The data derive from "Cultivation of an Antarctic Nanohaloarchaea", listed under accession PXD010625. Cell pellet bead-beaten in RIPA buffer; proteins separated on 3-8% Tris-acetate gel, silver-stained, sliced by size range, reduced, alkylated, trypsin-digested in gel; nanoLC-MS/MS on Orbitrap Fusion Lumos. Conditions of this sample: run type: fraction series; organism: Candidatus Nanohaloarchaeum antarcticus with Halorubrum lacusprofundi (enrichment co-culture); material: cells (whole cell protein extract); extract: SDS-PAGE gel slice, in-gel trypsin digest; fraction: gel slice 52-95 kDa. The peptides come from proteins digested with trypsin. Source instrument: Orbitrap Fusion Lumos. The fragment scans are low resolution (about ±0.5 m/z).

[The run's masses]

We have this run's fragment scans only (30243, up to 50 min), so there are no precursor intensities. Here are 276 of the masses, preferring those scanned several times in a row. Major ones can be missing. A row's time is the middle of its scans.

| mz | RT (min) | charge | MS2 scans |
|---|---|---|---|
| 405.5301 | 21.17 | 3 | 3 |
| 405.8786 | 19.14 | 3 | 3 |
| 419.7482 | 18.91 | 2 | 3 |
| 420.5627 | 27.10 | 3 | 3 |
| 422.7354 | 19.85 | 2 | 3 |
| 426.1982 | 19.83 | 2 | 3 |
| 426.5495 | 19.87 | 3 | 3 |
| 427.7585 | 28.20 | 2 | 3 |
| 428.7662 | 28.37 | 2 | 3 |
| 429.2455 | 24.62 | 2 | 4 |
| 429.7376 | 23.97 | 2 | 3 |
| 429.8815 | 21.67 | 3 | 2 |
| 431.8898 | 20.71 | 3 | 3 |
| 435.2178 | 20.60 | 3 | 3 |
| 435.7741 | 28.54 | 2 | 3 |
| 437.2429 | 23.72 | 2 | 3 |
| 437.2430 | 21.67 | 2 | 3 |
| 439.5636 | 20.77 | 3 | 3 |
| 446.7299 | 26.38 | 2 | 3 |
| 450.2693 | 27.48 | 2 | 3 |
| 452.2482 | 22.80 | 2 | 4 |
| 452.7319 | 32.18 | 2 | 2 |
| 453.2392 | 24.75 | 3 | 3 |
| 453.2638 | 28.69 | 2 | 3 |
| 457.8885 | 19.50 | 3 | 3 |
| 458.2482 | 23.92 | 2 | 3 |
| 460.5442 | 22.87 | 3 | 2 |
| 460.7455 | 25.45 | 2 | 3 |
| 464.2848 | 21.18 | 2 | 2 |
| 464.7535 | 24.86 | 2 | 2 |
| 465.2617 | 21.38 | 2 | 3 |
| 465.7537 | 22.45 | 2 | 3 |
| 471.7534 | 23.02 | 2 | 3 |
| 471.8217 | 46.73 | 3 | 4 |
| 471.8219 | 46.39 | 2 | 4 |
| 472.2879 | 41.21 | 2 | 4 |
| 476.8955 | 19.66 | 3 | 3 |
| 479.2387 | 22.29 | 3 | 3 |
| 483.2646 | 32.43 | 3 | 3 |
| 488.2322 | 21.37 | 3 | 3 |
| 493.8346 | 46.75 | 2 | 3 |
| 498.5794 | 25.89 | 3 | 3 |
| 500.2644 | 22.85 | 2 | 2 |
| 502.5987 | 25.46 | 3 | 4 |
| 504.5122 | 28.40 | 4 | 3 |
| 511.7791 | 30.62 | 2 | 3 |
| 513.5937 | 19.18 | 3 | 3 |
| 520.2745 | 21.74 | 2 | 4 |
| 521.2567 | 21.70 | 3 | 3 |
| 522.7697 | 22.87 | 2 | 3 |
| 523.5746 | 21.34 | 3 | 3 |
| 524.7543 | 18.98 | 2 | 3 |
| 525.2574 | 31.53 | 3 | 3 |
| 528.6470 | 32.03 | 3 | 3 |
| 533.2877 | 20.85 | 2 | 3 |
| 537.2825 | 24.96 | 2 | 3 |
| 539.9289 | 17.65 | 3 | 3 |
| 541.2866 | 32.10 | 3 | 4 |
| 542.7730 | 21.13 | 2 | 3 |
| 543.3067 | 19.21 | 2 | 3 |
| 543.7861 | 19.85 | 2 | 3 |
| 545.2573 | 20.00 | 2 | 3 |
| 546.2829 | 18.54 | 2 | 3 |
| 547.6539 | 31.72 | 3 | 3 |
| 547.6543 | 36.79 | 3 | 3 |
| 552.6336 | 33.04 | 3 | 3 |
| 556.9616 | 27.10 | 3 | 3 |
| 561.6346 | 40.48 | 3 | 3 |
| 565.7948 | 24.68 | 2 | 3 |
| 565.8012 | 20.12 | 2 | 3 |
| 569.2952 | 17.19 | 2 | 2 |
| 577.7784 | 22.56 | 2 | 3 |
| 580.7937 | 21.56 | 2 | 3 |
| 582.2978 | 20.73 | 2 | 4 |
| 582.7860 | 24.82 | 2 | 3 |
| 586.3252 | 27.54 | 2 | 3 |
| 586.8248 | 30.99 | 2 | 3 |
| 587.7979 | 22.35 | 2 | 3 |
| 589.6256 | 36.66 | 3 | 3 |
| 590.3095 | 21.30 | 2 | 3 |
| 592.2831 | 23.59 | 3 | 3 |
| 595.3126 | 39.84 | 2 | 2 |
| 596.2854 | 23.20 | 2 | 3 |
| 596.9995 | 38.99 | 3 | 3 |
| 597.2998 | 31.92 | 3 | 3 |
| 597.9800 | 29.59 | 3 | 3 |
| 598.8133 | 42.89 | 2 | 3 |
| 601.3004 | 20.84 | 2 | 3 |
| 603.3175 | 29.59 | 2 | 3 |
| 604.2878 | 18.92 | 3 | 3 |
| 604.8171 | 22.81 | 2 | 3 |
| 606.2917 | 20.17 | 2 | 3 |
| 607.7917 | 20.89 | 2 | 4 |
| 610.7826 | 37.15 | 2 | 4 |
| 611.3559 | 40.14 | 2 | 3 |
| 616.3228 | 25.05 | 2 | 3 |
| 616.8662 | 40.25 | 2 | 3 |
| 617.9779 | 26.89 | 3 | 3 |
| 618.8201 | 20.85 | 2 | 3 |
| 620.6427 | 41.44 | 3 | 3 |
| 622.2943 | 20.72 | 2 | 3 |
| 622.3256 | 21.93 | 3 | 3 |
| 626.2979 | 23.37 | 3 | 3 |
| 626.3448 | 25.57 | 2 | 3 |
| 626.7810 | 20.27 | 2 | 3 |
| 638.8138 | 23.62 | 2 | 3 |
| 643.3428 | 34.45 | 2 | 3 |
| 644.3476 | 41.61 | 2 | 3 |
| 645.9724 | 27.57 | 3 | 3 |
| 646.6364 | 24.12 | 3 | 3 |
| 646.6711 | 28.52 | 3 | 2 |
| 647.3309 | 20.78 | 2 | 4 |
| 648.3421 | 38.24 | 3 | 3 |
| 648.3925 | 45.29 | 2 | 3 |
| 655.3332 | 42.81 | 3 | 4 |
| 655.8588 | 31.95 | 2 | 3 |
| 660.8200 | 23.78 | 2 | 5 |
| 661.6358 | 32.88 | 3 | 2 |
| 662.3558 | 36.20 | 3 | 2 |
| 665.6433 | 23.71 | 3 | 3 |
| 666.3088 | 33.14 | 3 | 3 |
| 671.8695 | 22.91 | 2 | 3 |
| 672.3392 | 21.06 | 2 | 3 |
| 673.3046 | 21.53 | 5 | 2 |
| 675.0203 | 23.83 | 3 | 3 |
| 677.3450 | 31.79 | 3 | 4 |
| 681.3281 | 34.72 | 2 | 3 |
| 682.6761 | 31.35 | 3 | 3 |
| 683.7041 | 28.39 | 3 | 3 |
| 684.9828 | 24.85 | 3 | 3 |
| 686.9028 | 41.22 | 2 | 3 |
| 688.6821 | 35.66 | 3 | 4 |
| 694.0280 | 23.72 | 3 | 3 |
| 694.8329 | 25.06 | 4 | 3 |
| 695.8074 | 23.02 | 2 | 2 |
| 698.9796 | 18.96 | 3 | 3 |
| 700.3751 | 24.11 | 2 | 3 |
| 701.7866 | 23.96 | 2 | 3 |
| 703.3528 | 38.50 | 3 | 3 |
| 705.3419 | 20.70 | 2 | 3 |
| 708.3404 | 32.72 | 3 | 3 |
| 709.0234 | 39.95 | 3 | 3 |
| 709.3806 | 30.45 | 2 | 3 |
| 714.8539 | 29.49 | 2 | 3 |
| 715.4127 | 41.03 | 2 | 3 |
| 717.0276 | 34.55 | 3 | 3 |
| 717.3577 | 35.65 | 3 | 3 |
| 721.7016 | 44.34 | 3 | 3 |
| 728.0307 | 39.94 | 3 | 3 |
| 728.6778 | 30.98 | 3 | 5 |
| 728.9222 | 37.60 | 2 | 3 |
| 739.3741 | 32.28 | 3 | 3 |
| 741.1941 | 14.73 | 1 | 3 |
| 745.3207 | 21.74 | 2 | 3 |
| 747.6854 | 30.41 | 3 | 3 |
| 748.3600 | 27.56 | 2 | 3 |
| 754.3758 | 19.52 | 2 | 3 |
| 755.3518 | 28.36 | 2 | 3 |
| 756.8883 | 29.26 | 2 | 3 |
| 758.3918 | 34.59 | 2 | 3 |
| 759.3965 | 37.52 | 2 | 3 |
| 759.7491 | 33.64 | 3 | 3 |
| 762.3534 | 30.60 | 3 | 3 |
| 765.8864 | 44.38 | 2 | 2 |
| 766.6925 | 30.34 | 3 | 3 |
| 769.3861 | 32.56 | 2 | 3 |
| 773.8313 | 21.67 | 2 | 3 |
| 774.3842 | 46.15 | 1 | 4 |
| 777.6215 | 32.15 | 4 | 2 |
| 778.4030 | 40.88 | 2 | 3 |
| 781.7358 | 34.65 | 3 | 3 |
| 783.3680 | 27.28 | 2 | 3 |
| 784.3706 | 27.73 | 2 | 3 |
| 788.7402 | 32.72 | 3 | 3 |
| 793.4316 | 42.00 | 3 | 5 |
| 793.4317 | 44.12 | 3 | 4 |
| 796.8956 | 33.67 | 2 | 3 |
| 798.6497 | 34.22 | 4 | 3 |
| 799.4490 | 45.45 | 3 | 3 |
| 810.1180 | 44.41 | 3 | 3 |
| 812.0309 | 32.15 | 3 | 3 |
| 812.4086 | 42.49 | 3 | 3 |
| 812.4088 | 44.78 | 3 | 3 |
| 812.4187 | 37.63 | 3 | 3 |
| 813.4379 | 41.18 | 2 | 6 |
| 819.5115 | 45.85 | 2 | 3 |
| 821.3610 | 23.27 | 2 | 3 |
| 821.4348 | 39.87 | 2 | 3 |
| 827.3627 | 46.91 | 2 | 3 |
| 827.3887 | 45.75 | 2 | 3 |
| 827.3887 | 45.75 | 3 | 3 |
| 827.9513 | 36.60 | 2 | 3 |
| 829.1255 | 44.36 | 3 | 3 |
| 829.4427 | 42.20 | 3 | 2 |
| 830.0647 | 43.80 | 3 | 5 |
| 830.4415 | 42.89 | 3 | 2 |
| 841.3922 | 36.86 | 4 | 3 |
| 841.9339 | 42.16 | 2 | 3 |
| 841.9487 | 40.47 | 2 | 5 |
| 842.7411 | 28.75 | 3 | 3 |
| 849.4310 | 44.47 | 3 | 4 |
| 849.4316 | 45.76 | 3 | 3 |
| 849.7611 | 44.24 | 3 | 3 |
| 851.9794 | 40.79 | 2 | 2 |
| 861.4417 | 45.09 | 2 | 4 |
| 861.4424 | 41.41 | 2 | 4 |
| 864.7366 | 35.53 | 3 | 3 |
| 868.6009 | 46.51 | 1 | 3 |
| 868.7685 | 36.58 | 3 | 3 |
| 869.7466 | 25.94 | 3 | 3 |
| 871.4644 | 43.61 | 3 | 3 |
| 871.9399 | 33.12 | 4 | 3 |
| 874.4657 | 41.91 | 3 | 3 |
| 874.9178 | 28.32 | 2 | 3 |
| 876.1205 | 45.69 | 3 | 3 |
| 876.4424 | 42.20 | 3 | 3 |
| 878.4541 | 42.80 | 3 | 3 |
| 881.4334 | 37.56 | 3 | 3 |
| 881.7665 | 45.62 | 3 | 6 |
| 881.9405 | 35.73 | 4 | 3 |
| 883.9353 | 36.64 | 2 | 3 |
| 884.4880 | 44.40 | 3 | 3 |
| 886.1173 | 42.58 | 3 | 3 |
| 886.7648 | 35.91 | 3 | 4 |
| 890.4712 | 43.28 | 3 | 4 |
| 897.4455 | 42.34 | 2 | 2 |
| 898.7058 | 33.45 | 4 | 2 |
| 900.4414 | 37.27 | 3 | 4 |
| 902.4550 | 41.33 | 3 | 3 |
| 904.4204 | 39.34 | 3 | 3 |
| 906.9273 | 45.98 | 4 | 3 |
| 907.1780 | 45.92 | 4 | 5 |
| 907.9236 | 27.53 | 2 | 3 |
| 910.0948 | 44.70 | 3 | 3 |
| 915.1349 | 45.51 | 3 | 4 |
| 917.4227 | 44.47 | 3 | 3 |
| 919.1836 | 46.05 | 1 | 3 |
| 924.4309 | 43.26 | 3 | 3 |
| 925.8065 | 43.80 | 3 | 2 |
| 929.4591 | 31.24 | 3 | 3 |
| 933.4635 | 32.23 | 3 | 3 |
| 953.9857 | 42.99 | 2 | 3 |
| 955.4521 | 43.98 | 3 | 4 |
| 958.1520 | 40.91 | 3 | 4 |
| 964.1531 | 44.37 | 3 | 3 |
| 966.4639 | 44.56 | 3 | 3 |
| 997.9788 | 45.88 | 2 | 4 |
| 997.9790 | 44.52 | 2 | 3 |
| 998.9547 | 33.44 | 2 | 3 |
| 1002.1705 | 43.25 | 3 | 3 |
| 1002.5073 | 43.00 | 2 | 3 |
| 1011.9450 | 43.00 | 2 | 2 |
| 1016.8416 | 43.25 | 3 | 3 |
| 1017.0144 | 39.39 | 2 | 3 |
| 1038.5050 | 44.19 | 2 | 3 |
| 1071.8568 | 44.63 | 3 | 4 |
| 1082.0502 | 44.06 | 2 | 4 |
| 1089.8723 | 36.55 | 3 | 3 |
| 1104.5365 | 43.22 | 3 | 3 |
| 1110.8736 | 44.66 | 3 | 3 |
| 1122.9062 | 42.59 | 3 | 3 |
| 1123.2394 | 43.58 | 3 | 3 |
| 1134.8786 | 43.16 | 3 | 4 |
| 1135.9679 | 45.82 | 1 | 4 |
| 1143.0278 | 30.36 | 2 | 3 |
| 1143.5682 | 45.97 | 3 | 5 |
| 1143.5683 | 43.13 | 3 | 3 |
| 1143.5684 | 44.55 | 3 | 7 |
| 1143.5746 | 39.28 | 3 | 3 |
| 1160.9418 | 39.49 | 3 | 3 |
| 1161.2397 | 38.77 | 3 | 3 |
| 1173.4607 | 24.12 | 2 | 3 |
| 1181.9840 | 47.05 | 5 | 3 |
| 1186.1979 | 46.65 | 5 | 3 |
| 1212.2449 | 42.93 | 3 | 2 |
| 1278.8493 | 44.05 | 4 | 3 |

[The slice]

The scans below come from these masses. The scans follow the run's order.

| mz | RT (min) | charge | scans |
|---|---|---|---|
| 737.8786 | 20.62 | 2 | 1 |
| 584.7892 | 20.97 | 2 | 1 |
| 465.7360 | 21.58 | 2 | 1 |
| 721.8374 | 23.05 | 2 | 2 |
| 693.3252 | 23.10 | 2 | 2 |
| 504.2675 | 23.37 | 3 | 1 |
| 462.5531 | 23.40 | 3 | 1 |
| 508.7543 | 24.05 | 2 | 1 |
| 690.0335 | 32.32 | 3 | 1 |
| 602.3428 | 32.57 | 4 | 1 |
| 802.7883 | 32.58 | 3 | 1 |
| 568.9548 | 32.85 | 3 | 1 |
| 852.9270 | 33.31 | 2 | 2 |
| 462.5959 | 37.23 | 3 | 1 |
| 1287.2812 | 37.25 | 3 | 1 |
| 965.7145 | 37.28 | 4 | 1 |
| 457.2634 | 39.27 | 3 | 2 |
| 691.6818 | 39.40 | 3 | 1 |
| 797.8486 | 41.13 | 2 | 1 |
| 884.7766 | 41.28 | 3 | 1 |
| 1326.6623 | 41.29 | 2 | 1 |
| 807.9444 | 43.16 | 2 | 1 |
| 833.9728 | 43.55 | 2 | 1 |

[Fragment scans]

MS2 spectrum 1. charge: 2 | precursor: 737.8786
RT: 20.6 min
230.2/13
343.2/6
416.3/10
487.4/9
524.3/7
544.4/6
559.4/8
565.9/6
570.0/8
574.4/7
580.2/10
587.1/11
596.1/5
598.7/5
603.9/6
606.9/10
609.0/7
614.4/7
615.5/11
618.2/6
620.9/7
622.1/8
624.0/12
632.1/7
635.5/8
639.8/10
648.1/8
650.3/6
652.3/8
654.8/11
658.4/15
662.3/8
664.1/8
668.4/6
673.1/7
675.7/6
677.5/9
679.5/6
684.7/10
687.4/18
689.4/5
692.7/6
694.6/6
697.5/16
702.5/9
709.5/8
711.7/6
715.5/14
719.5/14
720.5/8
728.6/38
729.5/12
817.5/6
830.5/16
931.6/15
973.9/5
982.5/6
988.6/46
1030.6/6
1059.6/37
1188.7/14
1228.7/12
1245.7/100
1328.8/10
Ions assigned:
ion	m/z
b2	230.2
b4	416.3
b5	487.4
b6	544.4
y5	559.4
y13-H2O²⁺	614.4
b13²⁺	615.5
y6	658.4
y14²⁺	687.4
b8	702.5
p-H2O²⁺	728.6
b9	817.5
y8	830.5
y9	931.6
y10	988.6
b11	1030.6
y11	1059.6
y12	1188.7
y13-NH3	1228.7
y13	1245.7
b14	1328.8
Candidate peptides:
1) TKGEAGTGDVNQAVK	very strong

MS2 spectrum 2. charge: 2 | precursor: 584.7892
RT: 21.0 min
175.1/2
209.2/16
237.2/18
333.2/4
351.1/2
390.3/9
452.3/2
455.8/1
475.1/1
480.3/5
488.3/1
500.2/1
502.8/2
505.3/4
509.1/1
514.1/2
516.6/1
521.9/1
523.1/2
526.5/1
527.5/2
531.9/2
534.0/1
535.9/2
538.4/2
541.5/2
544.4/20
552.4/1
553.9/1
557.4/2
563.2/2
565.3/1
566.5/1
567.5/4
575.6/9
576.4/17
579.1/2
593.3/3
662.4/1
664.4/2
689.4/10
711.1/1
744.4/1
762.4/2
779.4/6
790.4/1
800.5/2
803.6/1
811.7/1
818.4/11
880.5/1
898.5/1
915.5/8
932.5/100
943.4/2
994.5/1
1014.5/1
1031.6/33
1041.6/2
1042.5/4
Ions assigned:
ion	m/z
a2	209.2
b2	237.2
b3-H2O	333.2
y3	390.3
b4	480.3
y4	505.3
p-H2O²⁺	575.6
b5	593.3
b6	664.4
y6	689.4
b7-NH3	762.4
b7	779.4
y7	818.4
y8-NH3	915.5
y8	932.5
y9	1031.6
Candidate peptides:
1) HVNELADTNR	very strong

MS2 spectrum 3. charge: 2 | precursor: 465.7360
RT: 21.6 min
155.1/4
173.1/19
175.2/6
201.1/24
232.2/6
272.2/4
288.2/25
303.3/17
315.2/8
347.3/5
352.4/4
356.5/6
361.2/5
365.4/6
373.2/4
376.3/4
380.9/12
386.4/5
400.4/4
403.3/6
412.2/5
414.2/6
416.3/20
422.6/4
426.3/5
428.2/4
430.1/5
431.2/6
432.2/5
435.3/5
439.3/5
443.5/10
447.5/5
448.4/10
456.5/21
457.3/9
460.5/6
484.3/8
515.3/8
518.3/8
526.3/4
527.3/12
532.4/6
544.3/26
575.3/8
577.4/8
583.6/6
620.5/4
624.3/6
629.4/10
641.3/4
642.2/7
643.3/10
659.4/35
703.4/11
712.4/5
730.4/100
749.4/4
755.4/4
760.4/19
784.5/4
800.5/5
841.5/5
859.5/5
Ions assigned:
ion	m/z
a2	173.1
y1	175.2
b2	201.1
y2	232.2
b3	272.2
y3	303.3
y4	416.3
b5	515.3
y5-H2O	526.3
y5-NH3	527.3
y5	544.3
y6-H2O	641.3
y6	659.4
y7-H2O	712.4
y7	730.4
y8-H2O	841.5
y8	859.5
Candidate peptides:
1) AEADQIAGR	very strong

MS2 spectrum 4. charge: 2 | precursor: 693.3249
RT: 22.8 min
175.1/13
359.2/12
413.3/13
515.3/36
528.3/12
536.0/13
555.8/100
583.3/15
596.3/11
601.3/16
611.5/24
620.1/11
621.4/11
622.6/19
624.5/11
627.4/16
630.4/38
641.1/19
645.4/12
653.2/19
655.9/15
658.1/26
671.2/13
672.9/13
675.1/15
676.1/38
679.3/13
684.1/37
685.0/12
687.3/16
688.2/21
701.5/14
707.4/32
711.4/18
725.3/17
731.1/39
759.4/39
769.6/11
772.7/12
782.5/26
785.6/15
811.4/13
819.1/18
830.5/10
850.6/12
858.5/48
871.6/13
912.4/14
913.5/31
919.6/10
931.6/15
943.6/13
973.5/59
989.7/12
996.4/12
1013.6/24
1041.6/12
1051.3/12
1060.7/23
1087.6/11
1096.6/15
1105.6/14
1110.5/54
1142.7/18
Ions assigned:
ion	m/z
y1	175.1
y3	359.2
b3	413.3
y5	515.3
b4	528.3
y10²⁺	555.8
y11²⁺	620.1
b5	627.4
y6	630.4
p-H2O²⁺	684.1
y7	759.4
y8	858.5
y9	973.5
y10	1110.5
Candidate peptides:
1) FQHDVEDGVSPR	very strong

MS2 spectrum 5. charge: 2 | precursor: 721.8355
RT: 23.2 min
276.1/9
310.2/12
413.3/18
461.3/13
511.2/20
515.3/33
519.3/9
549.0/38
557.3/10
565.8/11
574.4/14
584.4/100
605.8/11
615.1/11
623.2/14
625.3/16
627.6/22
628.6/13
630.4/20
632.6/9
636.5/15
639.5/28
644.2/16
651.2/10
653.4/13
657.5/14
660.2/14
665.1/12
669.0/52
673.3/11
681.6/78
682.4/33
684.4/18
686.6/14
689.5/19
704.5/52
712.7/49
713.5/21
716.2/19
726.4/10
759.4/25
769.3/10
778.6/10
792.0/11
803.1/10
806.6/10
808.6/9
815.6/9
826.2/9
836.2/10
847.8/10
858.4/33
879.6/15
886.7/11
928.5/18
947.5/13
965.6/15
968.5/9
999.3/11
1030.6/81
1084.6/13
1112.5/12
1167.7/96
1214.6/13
Against scan 4, the neutral mass is about 57.02 Da heavier. Shared peaks include that scan's b3, y5, y6, y7 and y8. Shifted by that mass, divided by the ion's charge: scan 4's b5 to 684.4, y9 to 1030.6, y10 to 1167.7, y10²⁺ to 584.4.
Ions assigned:
ion	m/z
b2	276.1
b3	413.3
y5	515.3
a4	557.3
y10²⁺	584.4
y6	630.4
b5	684.4
p-H2O²⁺	712.7
y7	759.4
y8	858.4
b7	928.5
b8-NH3	968.5
y9	1030.6
b9	1084.6
y10	1167.7
Candidate peptides:
1) FQHD(cam)VEDGVSPR	strong

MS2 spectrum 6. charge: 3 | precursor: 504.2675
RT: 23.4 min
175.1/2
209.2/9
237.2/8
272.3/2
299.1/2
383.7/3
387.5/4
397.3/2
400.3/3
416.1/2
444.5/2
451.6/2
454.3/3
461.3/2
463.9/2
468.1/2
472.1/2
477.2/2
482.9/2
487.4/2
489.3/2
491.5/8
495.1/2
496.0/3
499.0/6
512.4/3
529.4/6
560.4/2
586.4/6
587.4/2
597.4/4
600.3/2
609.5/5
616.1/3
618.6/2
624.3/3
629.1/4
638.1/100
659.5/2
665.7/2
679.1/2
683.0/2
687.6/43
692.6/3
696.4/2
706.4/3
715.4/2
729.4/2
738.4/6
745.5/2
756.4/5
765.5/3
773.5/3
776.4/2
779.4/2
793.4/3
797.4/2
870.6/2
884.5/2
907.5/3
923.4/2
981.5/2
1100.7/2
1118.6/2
Ions assigned:
ion	m/z
y1	175.1
a2	209.2
b2	237.2
b10²⁺	491.5
y4-NH3	512.4
y4	529.4
y11²⁺	609.5
b7	624.3
y12²⁺	638.1
y13²⁺	687.6
b8	738.4
y6-NH3	756.4
y6	773.5
Candidate peptides:
1) HVGGTTANPFPTRR	very strong

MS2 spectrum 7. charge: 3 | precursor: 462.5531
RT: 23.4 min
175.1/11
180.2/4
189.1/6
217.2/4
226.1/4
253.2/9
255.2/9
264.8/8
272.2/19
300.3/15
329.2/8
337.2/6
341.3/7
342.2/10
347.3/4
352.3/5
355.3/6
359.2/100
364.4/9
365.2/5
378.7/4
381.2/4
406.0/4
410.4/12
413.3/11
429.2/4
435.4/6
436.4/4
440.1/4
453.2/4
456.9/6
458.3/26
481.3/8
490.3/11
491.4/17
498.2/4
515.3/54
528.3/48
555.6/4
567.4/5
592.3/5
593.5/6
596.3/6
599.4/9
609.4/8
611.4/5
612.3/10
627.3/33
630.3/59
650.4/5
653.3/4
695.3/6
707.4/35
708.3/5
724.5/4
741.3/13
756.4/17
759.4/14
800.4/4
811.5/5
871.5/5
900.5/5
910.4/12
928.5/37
The same neutral mass as scan 4, at another charge. Shared peaks include scan 4's b3, b4, b5, y1, y3, y5, y6 and y7.
Ions assigned:
ion	m/z
y1	175.1
y2-NH3	255.2
b4²⁺	264.8
y2	272.2
y3-H2O	341.3
y3-NH3	342.2
y3	359.2
b6²⁺	378.7
b3	413.3
y4	458.3
y5	515.3
b4	528.3
b5-H2O	609.4
y6-H2O	612.3
b5	627.3
y6	630.3
b6	756.4
y7	759.4
b7	871.5
b8-H2O	910.4
b8	928.5
Candidate peptides:
1) FQHDVEDGVSPR	very strong

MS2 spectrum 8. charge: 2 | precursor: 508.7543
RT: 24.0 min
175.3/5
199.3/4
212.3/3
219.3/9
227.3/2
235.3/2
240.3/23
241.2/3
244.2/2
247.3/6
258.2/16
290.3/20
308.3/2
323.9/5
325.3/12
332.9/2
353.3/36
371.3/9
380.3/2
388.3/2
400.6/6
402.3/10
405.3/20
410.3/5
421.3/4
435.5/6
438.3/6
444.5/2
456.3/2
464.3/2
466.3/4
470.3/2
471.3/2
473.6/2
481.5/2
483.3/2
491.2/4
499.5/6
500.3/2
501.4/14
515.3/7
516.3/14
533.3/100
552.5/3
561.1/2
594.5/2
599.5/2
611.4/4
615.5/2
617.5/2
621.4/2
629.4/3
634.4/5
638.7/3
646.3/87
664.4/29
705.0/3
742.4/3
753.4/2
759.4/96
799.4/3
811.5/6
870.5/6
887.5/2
Ions assigned:
ion	m/z
y1	175.3
b2-H2O	240.3
b2	258.2
y2	290.3
b3-H2O	353.3
b3	371.3
y6²⁺	380.3
y3	405.3
b4-H2O	466.3
y4-H2O	515.3
y4-NH3	516.3
y4	533.3
y5-NH3	629.4
y5	646.3
y6-NH3	742.4
y6	759.4
y7-NH3	870.5
Candidate peptides:
1) EQLIQDDR	very strong

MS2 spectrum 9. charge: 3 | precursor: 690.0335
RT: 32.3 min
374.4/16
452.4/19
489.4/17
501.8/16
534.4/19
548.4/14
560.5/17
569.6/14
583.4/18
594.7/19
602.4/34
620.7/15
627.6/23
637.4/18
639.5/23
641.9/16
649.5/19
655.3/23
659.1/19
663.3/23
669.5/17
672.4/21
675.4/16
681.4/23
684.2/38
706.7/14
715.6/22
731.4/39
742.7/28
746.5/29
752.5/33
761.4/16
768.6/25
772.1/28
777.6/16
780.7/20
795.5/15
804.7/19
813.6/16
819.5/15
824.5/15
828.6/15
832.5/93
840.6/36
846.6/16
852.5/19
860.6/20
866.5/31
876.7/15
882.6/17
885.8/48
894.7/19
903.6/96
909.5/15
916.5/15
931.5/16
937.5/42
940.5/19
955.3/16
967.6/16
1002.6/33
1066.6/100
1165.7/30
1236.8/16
Ions assigned:
ion	m/z
y3	374.4
y8²⁺	452.4
y4	489.4
y9²⁺	501.8
b12²⁺	583.4
y5	602.4
b6	639.5
y13²⁺	659.1
b14²⁺	669.5
p-H2O³⁺	684.2
y14²⁺	715.6
y6	731.4
b7	752.5
y15²⁺	772.1
y7	832.5
y16²⁺	840.6
b9	866.5
y8	903.6
b10	937.5
y18²⁺	940.5
y9	1002.6
b11	1066.6
b12	1165.7
b13	1236.8
Candidate peptides:
1) GMVTHLIGGAEVATELDAKR	very strong

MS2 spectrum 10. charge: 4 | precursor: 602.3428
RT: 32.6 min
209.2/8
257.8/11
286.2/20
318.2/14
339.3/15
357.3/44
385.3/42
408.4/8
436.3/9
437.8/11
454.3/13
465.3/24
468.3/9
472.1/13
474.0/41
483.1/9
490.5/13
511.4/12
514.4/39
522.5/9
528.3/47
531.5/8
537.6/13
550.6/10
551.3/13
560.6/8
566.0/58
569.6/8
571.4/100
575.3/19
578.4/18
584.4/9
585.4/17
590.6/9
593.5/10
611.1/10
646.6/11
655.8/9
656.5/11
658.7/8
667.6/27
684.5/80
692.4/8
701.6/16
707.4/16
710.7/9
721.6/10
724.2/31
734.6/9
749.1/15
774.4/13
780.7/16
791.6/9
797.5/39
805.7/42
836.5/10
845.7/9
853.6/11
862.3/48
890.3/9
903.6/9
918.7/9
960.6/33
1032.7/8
Ions assigned:
ion	m/z
b2	209.2
y6²⁺	257.8
y7²⁺	286.2
y4	318.2
b4	408.4
b5	465.3
y6	514.4
y7	571.4
b6	578.4
b11²⁺	611.1
b12²⁺	667.6
y8	684.5
b7	707.4
b13²⁺	724.2
y9	797.5
b14²⁺	805.7
b8	836.5
b15²⁺	862.3
b16²⁺	918.7
y10	960.6
Candidate peptides:
1) HAAQGLEEKKQILYLLGPVGGGK	very strong

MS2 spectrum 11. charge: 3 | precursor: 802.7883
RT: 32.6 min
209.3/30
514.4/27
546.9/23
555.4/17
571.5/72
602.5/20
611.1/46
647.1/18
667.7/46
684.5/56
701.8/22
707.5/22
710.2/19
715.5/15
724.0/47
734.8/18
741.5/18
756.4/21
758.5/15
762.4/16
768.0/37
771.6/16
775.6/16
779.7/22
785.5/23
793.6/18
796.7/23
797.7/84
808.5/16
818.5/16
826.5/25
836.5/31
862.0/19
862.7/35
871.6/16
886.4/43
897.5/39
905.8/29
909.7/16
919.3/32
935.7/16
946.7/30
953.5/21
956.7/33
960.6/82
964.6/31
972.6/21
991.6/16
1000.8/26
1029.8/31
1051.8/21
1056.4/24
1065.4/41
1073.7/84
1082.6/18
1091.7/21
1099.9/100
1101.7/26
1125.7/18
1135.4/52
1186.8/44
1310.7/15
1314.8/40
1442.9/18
Same neutral mass as scan 10, at another charge and at about the same time. Recurring here: that scan's b12²⁺, b13²⁺, b15²⁺, y6, y7, y8, y9 and y10.
Ions assigned:
ion	m/z
b2 or y5²⁺	209.3
y6	514.4
b10²⁺	546.9
y7	571.5
b11²⁺	611.1
b12²⁺	667.7
y8	684.5
b7	707.5
b13²⁺	724.0
y9	797.7
a8	808.5
b8-H2O	818.5
b8	836.5
b15²⁺	862.0
b16-H2O²⁺	909.7
y10	960.6
b9	964.6
y11 or b20²⁺	1073.7
y21²⁺	1099.9
y22²⁺	1135.4
y12	1186.8
y13	1314.8
y14	1442.9
Candidate peptides:
1) HAAQGLEEKKQILYLLGPVGGGK	very strong

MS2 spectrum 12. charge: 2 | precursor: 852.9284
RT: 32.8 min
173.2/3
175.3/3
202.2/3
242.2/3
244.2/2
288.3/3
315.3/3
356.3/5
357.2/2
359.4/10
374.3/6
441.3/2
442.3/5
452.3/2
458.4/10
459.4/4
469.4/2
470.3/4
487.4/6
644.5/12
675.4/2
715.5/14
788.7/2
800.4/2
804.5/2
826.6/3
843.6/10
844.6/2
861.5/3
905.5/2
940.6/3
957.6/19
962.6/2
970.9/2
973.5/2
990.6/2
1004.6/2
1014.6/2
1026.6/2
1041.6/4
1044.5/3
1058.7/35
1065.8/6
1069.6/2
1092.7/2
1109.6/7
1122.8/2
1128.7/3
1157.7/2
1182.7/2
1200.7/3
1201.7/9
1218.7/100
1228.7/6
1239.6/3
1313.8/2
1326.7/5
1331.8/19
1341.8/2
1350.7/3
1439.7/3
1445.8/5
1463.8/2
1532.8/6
Ions assigned:
ion	m/z
b2	173.2
y1	175.3
b3-H2O	242.2
y2	288.3
b4-H2O	356.3
y3	359.4
b4	374.3
y4-NH3	441.3
y4	458.4
b5-H2O	469.4
b5-NH3	470.3
b5	487.4
y5	644.5
y6	715.5
y7-NH3	826.6
y7	843.6
y7 isotope	844.6
y8-NH3	940.6
y8	957.6
a9	962.6
b9-NH3	973.5
b9	990.6
y9-NH3	1041.6
b10-NH3	1044.5
y9	1058.7
y10-H2O	1200.7
y10-NH3	1201.7
y10	1218.7
y11-H2O	1313.8
y11	1331.8
y12	1445.8
y13	1532.8
Candidate peptides:
1) ATSNIC(cam)TNQAWVALR	very strong

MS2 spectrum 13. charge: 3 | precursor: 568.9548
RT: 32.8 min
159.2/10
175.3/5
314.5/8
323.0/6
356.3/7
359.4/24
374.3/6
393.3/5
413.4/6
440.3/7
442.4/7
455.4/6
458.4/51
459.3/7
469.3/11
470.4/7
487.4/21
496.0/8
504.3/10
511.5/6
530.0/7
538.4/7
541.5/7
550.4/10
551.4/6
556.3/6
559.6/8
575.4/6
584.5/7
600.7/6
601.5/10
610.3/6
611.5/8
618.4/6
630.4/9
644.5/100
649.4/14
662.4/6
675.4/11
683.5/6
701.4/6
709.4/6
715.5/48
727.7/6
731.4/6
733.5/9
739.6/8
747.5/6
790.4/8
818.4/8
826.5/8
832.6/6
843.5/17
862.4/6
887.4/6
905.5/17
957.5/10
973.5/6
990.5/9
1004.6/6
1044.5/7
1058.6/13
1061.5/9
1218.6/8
Same neutral mass as scan 12, at another charge and at about the same time. Shared peaks include scan 12's y3, y4, y5, y6, y7, y8, y9 and y10.
Ions assigned:
ion	m/z
imm. W	159.2
y1	175.3
b4-H2O	356.3
y3	359.4
b4	374.3
y4-H2O	440.3
y4	458.4
b5-H2O	469.3
b5	487.4
y9²⁺	530.0
b6-NH3	630.4
y5	644.5
b13²⁺	709.4
y6	715.5
b7-NH3	731.4
y7-NH3	826.5
y7	843.5
b8	862.4
y8	957.5
b9-NH3	973.5
b9	990.5
b10-NH3	1044.5
y9	1058.6
b10	1061.5
y10	1218.6
Candidate peptides:
1) ATSNIC(cam)TNQAWVALR	very strong

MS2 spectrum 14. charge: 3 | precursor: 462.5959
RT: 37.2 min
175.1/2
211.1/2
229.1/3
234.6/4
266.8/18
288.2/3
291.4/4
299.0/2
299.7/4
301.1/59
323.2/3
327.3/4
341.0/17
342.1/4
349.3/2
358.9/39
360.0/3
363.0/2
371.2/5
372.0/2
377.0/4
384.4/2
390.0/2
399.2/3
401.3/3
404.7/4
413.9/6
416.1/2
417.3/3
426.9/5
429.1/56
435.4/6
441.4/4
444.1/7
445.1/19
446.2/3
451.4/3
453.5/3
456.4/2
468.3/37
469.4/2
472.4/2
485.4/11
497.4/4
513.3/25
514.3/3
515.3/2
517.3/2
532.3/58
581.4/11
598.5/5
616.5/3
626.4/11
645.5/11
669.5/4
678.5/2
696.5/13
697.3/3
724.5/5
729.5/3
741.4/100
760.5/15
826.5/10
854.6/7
Ions assigned:
ion	m/z
y1	175.1
y4²⁺	266.8
y2	288.2
y5²⁺	323.2
b3	327.3
b6²⁺	371.2
y3	435.4
a4	485.4
b4	513.3
y4	532.3
b5	626.4
y5	645.5
b6	741.4
y6	760.5
a7	826.5
b7	854.6
Candidate peptides:
1) RIGWLDLPM(ox)LR	very strong

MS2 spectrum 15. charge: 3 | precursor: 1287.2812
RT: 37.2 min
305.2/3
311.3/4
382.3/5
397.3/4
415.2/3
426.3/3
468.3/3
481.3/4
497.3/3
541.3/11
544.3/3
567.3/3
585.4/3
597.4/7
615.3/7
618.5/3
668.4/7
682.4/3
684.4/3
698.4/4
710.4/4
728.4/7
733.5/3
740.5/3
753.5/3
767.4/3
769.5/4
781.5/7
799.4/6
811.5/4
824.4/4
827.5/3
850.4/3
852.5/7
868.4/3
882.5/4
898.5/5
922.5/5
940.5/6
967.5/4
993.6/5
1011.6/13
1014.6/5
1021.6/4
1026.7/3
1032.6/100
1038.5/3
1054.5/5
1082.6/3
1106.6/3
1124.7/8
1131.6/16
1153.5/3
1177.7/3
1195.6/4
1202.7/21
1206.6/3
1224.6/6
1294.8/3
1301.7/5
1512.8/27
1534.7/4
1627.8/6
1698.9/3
Ions assigned:
ion	m/z
y3	305.2
y9²⁺	468.3
y6	618.5
y7	733.5
b7	740.5
b8	811.5
b9-H2O	922.5
b9	940.5
b10-H2O	993.6
b10	1011.6
y10-H2O	1014.6
y10	1032.6
b11-H2O	1106.6
b11	1124.7
y11	1131.6
b12-H2O	1177.7
b12	1195.6
y12	1202.7
b13	1294.8
y13	1301.7
y15	1512.8
y16	1627.8
y17	1698.9
Candidate peptides:
1) IETPVAEAEAIAVDDGPEPADAADPNVAVPSDDEAIASK	very strong

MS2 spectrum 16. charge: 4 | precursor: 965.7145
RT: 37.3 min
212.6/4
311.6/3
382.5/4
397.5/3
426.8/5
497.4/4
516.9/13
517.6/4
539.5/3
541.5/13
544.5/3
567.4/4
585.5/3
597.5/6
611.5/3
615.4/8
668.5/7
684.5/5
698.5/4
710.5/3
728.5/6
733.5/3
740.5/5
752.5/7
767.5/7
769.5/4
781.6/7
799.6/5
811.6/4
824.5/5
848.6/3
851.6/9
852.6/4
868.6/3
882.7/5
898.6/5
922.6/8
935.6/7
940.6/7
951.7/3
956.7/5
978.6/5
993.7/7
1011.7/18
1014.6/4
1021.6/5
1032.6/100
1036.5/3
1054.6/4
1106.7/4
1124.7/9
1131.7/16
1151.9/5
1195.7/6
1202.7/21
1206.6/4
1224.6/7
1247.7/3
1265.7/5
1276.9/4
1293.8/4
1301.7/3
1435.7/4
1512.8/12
Same neutral mass as scan 15, in a different charge state and at about the same time. Recurring here: that scan's b11, b12, y7, y10, y11, y12, y13 and y15.
Ions assigned:
ion	m/z
y10²⁺	516.9
b6	611.5
y7	733.5
b7	740.5
b8	811.6
y8	848.6
b9-H2O	922.6
y9	935.6
b9	940.6
y20²⁺	978.6
b10-H2O	993.7
b10	1011.7
y10-H2O	1014.6
y10	1032.6
b11-H2O	1106.7
b11	1124.7
y11	1131.7
b12	1195.7
y12	1202.7
y13	1301.7
y15	1512.8
Candidate peptides:
1) IETPVAEAEAIAVDDGPEPADAADPNVAVPSDDEAIASK	strong

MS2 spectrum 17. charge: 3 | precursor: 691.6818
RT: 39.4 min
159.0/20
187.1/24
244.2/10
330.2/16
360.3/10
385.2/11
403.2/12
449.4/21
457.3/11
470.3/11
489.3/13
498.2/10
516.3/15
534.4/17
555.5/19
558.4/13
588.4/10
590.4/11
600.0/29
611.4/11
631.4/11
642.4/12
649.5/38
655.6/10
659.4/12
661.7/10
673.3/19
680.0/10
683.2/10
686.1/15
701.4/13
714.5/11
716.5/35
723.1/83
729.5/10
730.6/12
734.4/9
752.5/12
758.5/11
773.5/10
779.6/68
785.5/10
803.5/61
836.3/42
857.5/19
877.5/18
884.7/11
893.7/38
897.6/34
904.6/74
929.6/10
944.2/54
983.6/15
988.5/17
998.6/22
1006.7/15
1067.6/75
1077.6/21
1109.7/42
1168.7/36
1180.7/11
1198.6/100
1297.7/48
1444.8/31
Ions assigned:
ion	m/z
b2	187.1
y2	244.2
y6²⁺	330.2
b4-H2O	385.2
b4	403.2
y4	457.3
b5-H2O	498.2
b5	516.3
y10²⁺	534.4
y5	558.4
y11²⁺	600.0
b6-H2O	611.4
y6-NH3	642.4
y12²⁺	649.5
y6	659.4
p-H2O³⁺	686.1
y7	716.5
y13²⁺	723.1
b14²⁺ or b7-H2O	758.5
y14²⁺	779.6
y8-H2O	785.5
y8	803.5
y15²⁺	836.3
b8-H2O	857.5
y16-H2O²⁺	884.7
y16²⁺	893.7
y9	904.6
y17²⁺	944.2
b9-H2O	988.5
b9	1006.7
y10	1067.6
y11	1198.6
y12	1297.7
y13	1444.8
Candidate peptides:
1) DATDLLFVMYTSGTTGRPK	very strong

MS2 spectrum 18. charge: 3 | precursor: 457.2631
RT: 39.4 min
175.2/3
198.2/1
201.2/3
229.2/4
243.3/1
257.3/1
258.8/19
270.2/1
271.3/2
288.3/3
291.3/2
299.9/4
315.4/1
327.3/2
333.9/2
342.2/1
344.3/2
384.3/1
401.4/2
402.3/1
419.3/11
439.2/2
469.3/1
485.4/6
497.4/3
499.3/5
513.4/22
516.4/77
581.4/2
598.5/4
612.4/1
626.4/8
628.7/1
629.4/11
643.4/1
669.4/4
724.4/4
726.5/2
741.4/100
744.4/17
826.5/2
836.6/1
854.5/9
Compared with scan 14, this peptide measures about 16.00 Da lighter. Recurring here: scan 14's b3, b4, b5, b6, b7, y1 and y2. Moved by the same mass, divided by the ion's charge: that scan's y3 to 419.3, y4 to 516.4, y4²⁺ to 258.8, y5 to 629.4, y6 to 744.4.
Ions assigned:
ion	m/z
y1	175.2
y4²⁺	258.8
y2	288.3
b3	327.3
y3-H2O	401.4
y3	419.3
a4	485.4
y4-NH3	499.3
b4	513.4
y4	516.4
b5	626.4
y5	629.4
b6-NH3	724.4
b6	741.4
y6	744.4
b7	854.5
Candidate peptides:
1) RIGWLDLPMLR	very strong

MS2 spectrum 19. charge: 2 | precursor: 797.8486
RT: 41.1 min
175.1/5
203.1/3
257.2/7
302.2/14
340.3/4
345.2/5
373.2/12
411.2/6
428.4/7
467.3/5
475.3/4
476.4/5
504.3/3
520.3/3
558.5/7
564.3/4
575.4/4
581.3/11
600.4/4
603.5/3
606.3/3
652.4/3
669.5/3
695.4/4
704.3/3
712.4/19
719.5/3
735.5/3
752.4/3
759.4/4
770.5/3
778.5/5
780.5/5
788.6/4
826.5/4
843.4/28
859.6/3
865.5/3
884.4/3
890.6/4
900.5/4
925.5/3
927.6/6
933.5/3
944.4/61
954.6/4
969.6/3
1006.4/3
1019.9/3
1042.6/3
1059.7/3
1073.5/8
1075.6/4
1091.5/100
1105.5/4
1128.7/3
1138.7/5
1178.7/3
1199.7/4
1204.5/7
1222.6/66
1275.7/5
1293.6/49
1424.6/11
Ions assigned:
ion	m/z
y1	175.1
b3	302.2
a4	345.2
b4	373.2
y3	467.3
a5	476.4
b5	504.3
y4-NH3	564.3
y4	581.3
y5-NH3	695.4
y5	712.4
b7	752.4
y6	843.4
b8-H2O	865.5
y7	944.4
y8-H2O	1073.5
y8	1091.5
y9-H2O	1204.5
y9	1222.6
y10-H2O	1275.7
y10	1293.6
y11	1424.6
Candidate peptides:
1) GLMAMFTMMNYER	very strong

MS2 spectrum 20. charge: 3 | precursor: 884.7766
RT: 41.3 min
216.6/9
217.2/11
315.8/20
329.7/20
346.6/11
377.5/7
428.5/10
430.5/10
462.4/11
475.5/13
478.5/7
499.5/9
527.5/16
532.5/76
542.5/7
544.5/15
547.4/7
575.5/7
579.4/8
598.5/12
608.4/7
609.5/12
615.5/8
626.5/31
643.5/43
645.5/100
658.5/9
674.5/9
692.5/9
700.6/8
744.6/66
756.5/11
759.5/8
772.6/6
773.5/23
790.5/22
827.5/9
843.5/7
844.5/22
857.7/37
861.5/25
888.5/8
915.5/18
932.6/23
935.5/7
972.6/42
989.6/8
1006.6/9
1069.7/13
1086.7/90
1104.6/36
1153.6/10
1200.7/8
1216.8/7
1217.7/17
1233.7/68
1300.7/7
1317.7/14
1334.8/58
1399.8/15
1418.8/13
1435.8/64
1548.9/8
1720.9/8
Ions assigned:
ion	m/z
b4	430.5
y4	475.5
y5	532.5
y11-H2O²⁺	608.4
b12²⁺	609.5
a6	615.5
b6	643.5
y6	645.5
y7	744.6
b7-H2O	772.6
b7-NH3	773.5
b7	790.5
b8-H2O	843.5
b8-NH3	844.5
y8	857.7
b8	861.5
b9-NH3	915.5
b9	932.6
y9	972.6
b10	989.6
y10-NH3	1069.7
y10	1086.7
b11	1104.6
b12-NH3	1200.7
y11-NH3	1216.8
b12	1217.7
y11	1233.7
b13-H2O	1300.7
y12	1334.8
y13	1435.8
y14 or b15-H2O	1548.9
y16	1720.9
Candidate peptides:
1) TNVDNVFAAGDITTFNDLVLGEQAK	very strong

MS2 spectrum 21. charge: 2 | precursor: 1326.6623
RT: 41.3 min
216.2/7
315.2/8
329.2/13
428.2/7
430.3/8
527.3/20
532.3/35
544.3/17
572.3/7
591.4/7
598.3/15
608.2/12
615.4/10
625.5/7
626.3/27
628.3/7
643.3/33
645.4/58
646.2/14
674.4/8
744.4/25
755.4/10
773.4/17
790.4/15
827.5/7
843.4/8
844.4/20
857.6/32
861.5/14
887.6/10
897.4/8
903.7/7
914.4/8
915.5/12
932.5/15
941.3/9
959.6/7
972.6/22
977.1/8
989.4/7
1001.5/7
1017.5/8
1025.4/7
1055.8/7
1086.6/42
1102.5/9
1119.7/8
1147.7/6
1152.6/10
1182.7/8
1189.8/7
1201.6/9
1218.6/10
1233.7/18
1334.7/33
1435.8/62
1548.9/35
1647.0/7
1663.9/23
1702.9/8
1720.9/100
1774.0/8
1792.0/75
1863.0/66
The same neutral mass as scan 20, in a different charge state and at about the same time. Shared peaks include that scan's y7, y8, y9, y10, y11, y12, y13 and y16.
Ions assigned:
ion	m/z
b2	216.2
b3	315.2
y3-NH3	329.2
b4	430.3
b5-NH3	527.3
y5	532.3
b5	544.3
a6	615.4
b6-H2O	625.5
b6-NH3	626.3
y6-NH3	628.3
b6	643.3
y6	645.4
y6 isotope	646.2
y7	744.4
b7-NH3	773.4
b7	790.4
b8-H2O	843.4
b8-NH3	844.4
y8	857.6
b8	861.5
y17-H2O²⁺	887.6
b9-H2O	914.4
b9-NH3	915.5
b9	932.5
y9	972.6
b10	989.4
y10	1086.6
a12	1189.8
y11	1233.7
y12	1334.7
y13	1435.8
y14	1548.9
y15-NH3	1647.0
y15	1663.9
y16-H2O	1702.9
y16	1720.9
y17-H2O	1774.0
y17	1792.0
y18	1863.0
Candidate peptides:
1) TNVDNVFAAGDITTFNDLVLGEQAK	very strong

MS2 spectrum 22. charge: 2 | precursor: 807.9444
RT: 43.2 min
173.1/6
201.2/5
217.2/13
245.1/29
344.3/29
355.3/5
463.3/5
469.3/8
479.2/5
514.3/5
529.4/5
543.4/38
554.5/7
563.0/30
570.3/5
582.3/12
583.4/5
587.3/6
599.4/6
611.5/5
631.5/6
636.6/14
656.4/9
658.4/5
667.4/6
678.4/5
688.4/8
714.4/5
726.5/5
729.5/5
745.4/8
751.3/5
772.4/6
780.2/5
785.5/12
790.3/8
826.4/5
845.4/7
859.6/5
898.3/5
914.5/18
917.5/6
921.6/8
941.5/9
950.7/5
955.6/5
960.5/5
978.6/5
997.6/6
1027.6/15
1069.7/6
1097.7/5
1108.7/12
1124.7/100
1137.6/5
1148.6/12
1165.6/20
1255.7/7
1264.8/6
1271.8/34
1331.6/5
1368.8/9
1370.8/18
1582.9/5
Ions assigned:
ion	m/z
a2	217.2
b2	245.1
b3	344.3
a4	463.3
y9²⁺	514.3
y5	543.4
y10²⁺	563.0
b5-H2O	570.3
y11²⁺	636.6
y6	656.4
y7	785.5
y8	914.5
b8-H2O	941.5
y9	1027.6
y10	1124.7
y11	1271.8
y12	1370.8
Candidate peptides:
1) MLVFPLEELPELGK	very strong

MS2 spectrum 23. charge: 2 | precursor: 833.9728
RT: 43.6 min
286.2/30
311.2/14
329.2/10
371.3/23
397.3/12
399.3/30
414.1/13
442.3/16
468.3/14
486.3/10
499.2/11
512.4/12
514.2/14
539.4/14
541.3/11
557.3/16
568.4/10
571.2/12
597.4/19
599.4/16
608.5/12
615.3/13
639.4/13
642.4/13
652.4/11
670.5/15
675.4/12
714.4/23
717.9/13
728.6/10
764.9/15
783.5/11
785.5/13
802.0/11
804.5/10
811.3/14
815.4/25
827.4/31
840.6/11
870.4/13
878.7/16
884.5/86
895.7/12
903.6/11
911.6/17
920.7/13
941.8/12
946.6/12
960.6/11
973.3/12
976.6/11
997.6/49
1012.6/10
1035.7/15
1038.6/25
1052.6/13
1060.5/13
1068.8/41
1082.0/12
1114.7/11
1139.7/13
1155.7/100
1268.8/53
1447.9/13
Ions assigned:
ion	m/z
b3	286.2
y3	371.3
b4	399.3
b5	512.4
y5 or b6	599.4
a7	642.4
b7-H2O	652.4
b7	670.5
y6	714.4
b8	783.5
y7	827.4
b9	840.6
y8	884.5
y9	997.6
y10	1068.8
y11	1155.7
y12	1268.8
Candidate peptides:
1) DIGLLSALGIDEVPVR	very strong

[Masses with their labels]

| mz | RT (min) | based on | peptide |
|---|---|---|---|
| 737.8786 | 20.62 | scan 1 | TKGEAGTGDVNQAVK |
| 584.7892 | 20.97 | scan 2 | HVNELADTNR |
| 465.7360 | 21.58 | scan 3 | AEADQIAGR |
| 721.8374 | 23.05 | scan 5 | FQHD(cam)VEDGVSPR |
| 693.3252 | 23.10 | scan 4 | FQHDVEDGVSPR |
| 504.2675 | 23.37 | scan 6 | HVGGTTANPFPTRR |
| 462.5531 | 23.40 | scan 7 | FQHDVEDGVSPR |
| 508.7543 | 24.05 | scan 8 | EQLIQDDR |
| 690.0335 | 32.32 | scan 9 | GMVTHLIGGAEVATELDAKR |
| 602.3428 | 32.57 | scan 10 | HAAQGLEEKKQILYLLGPVGGGK |
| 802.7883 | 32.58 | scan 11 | HAAQGLEEKKQILYLLGPVGGGK |
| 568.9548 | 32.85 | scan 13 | ATSNIC(cam)TNQAWVALR |
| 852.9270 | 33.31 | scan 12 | ATSNIC(cam)TNQAWVALR |
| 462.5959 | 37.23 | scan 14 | RIGWLDLPM(ox)LR |
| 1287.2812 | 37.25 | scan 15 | IETPVAEAEAIAVDDGPEPADAADPNVAVPSDDEAIASK |
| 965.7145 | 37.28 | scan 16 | IETPVAEAEAIAVDDGPEPADAADPNVAVPSDDEAIASK |
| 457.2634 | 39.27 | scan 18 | RIGWLDLPMLR |
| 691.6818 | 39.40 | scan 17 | DATDLLFVMYTSGTTGRPK |
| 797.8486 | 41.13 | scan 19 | GLMAMFTMMNYER |
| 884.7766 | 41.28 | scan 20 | TNVDNVFAAGDITTFNDLVLGEQAK |
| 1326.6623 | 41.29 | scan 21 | TNVDNVFAAGDITTFNDLVLGEQAK |
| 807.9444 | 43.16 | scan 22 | MLVFPLEELPELGK |
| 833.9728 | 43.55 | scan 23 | DIGLLSALGIDEVPVR |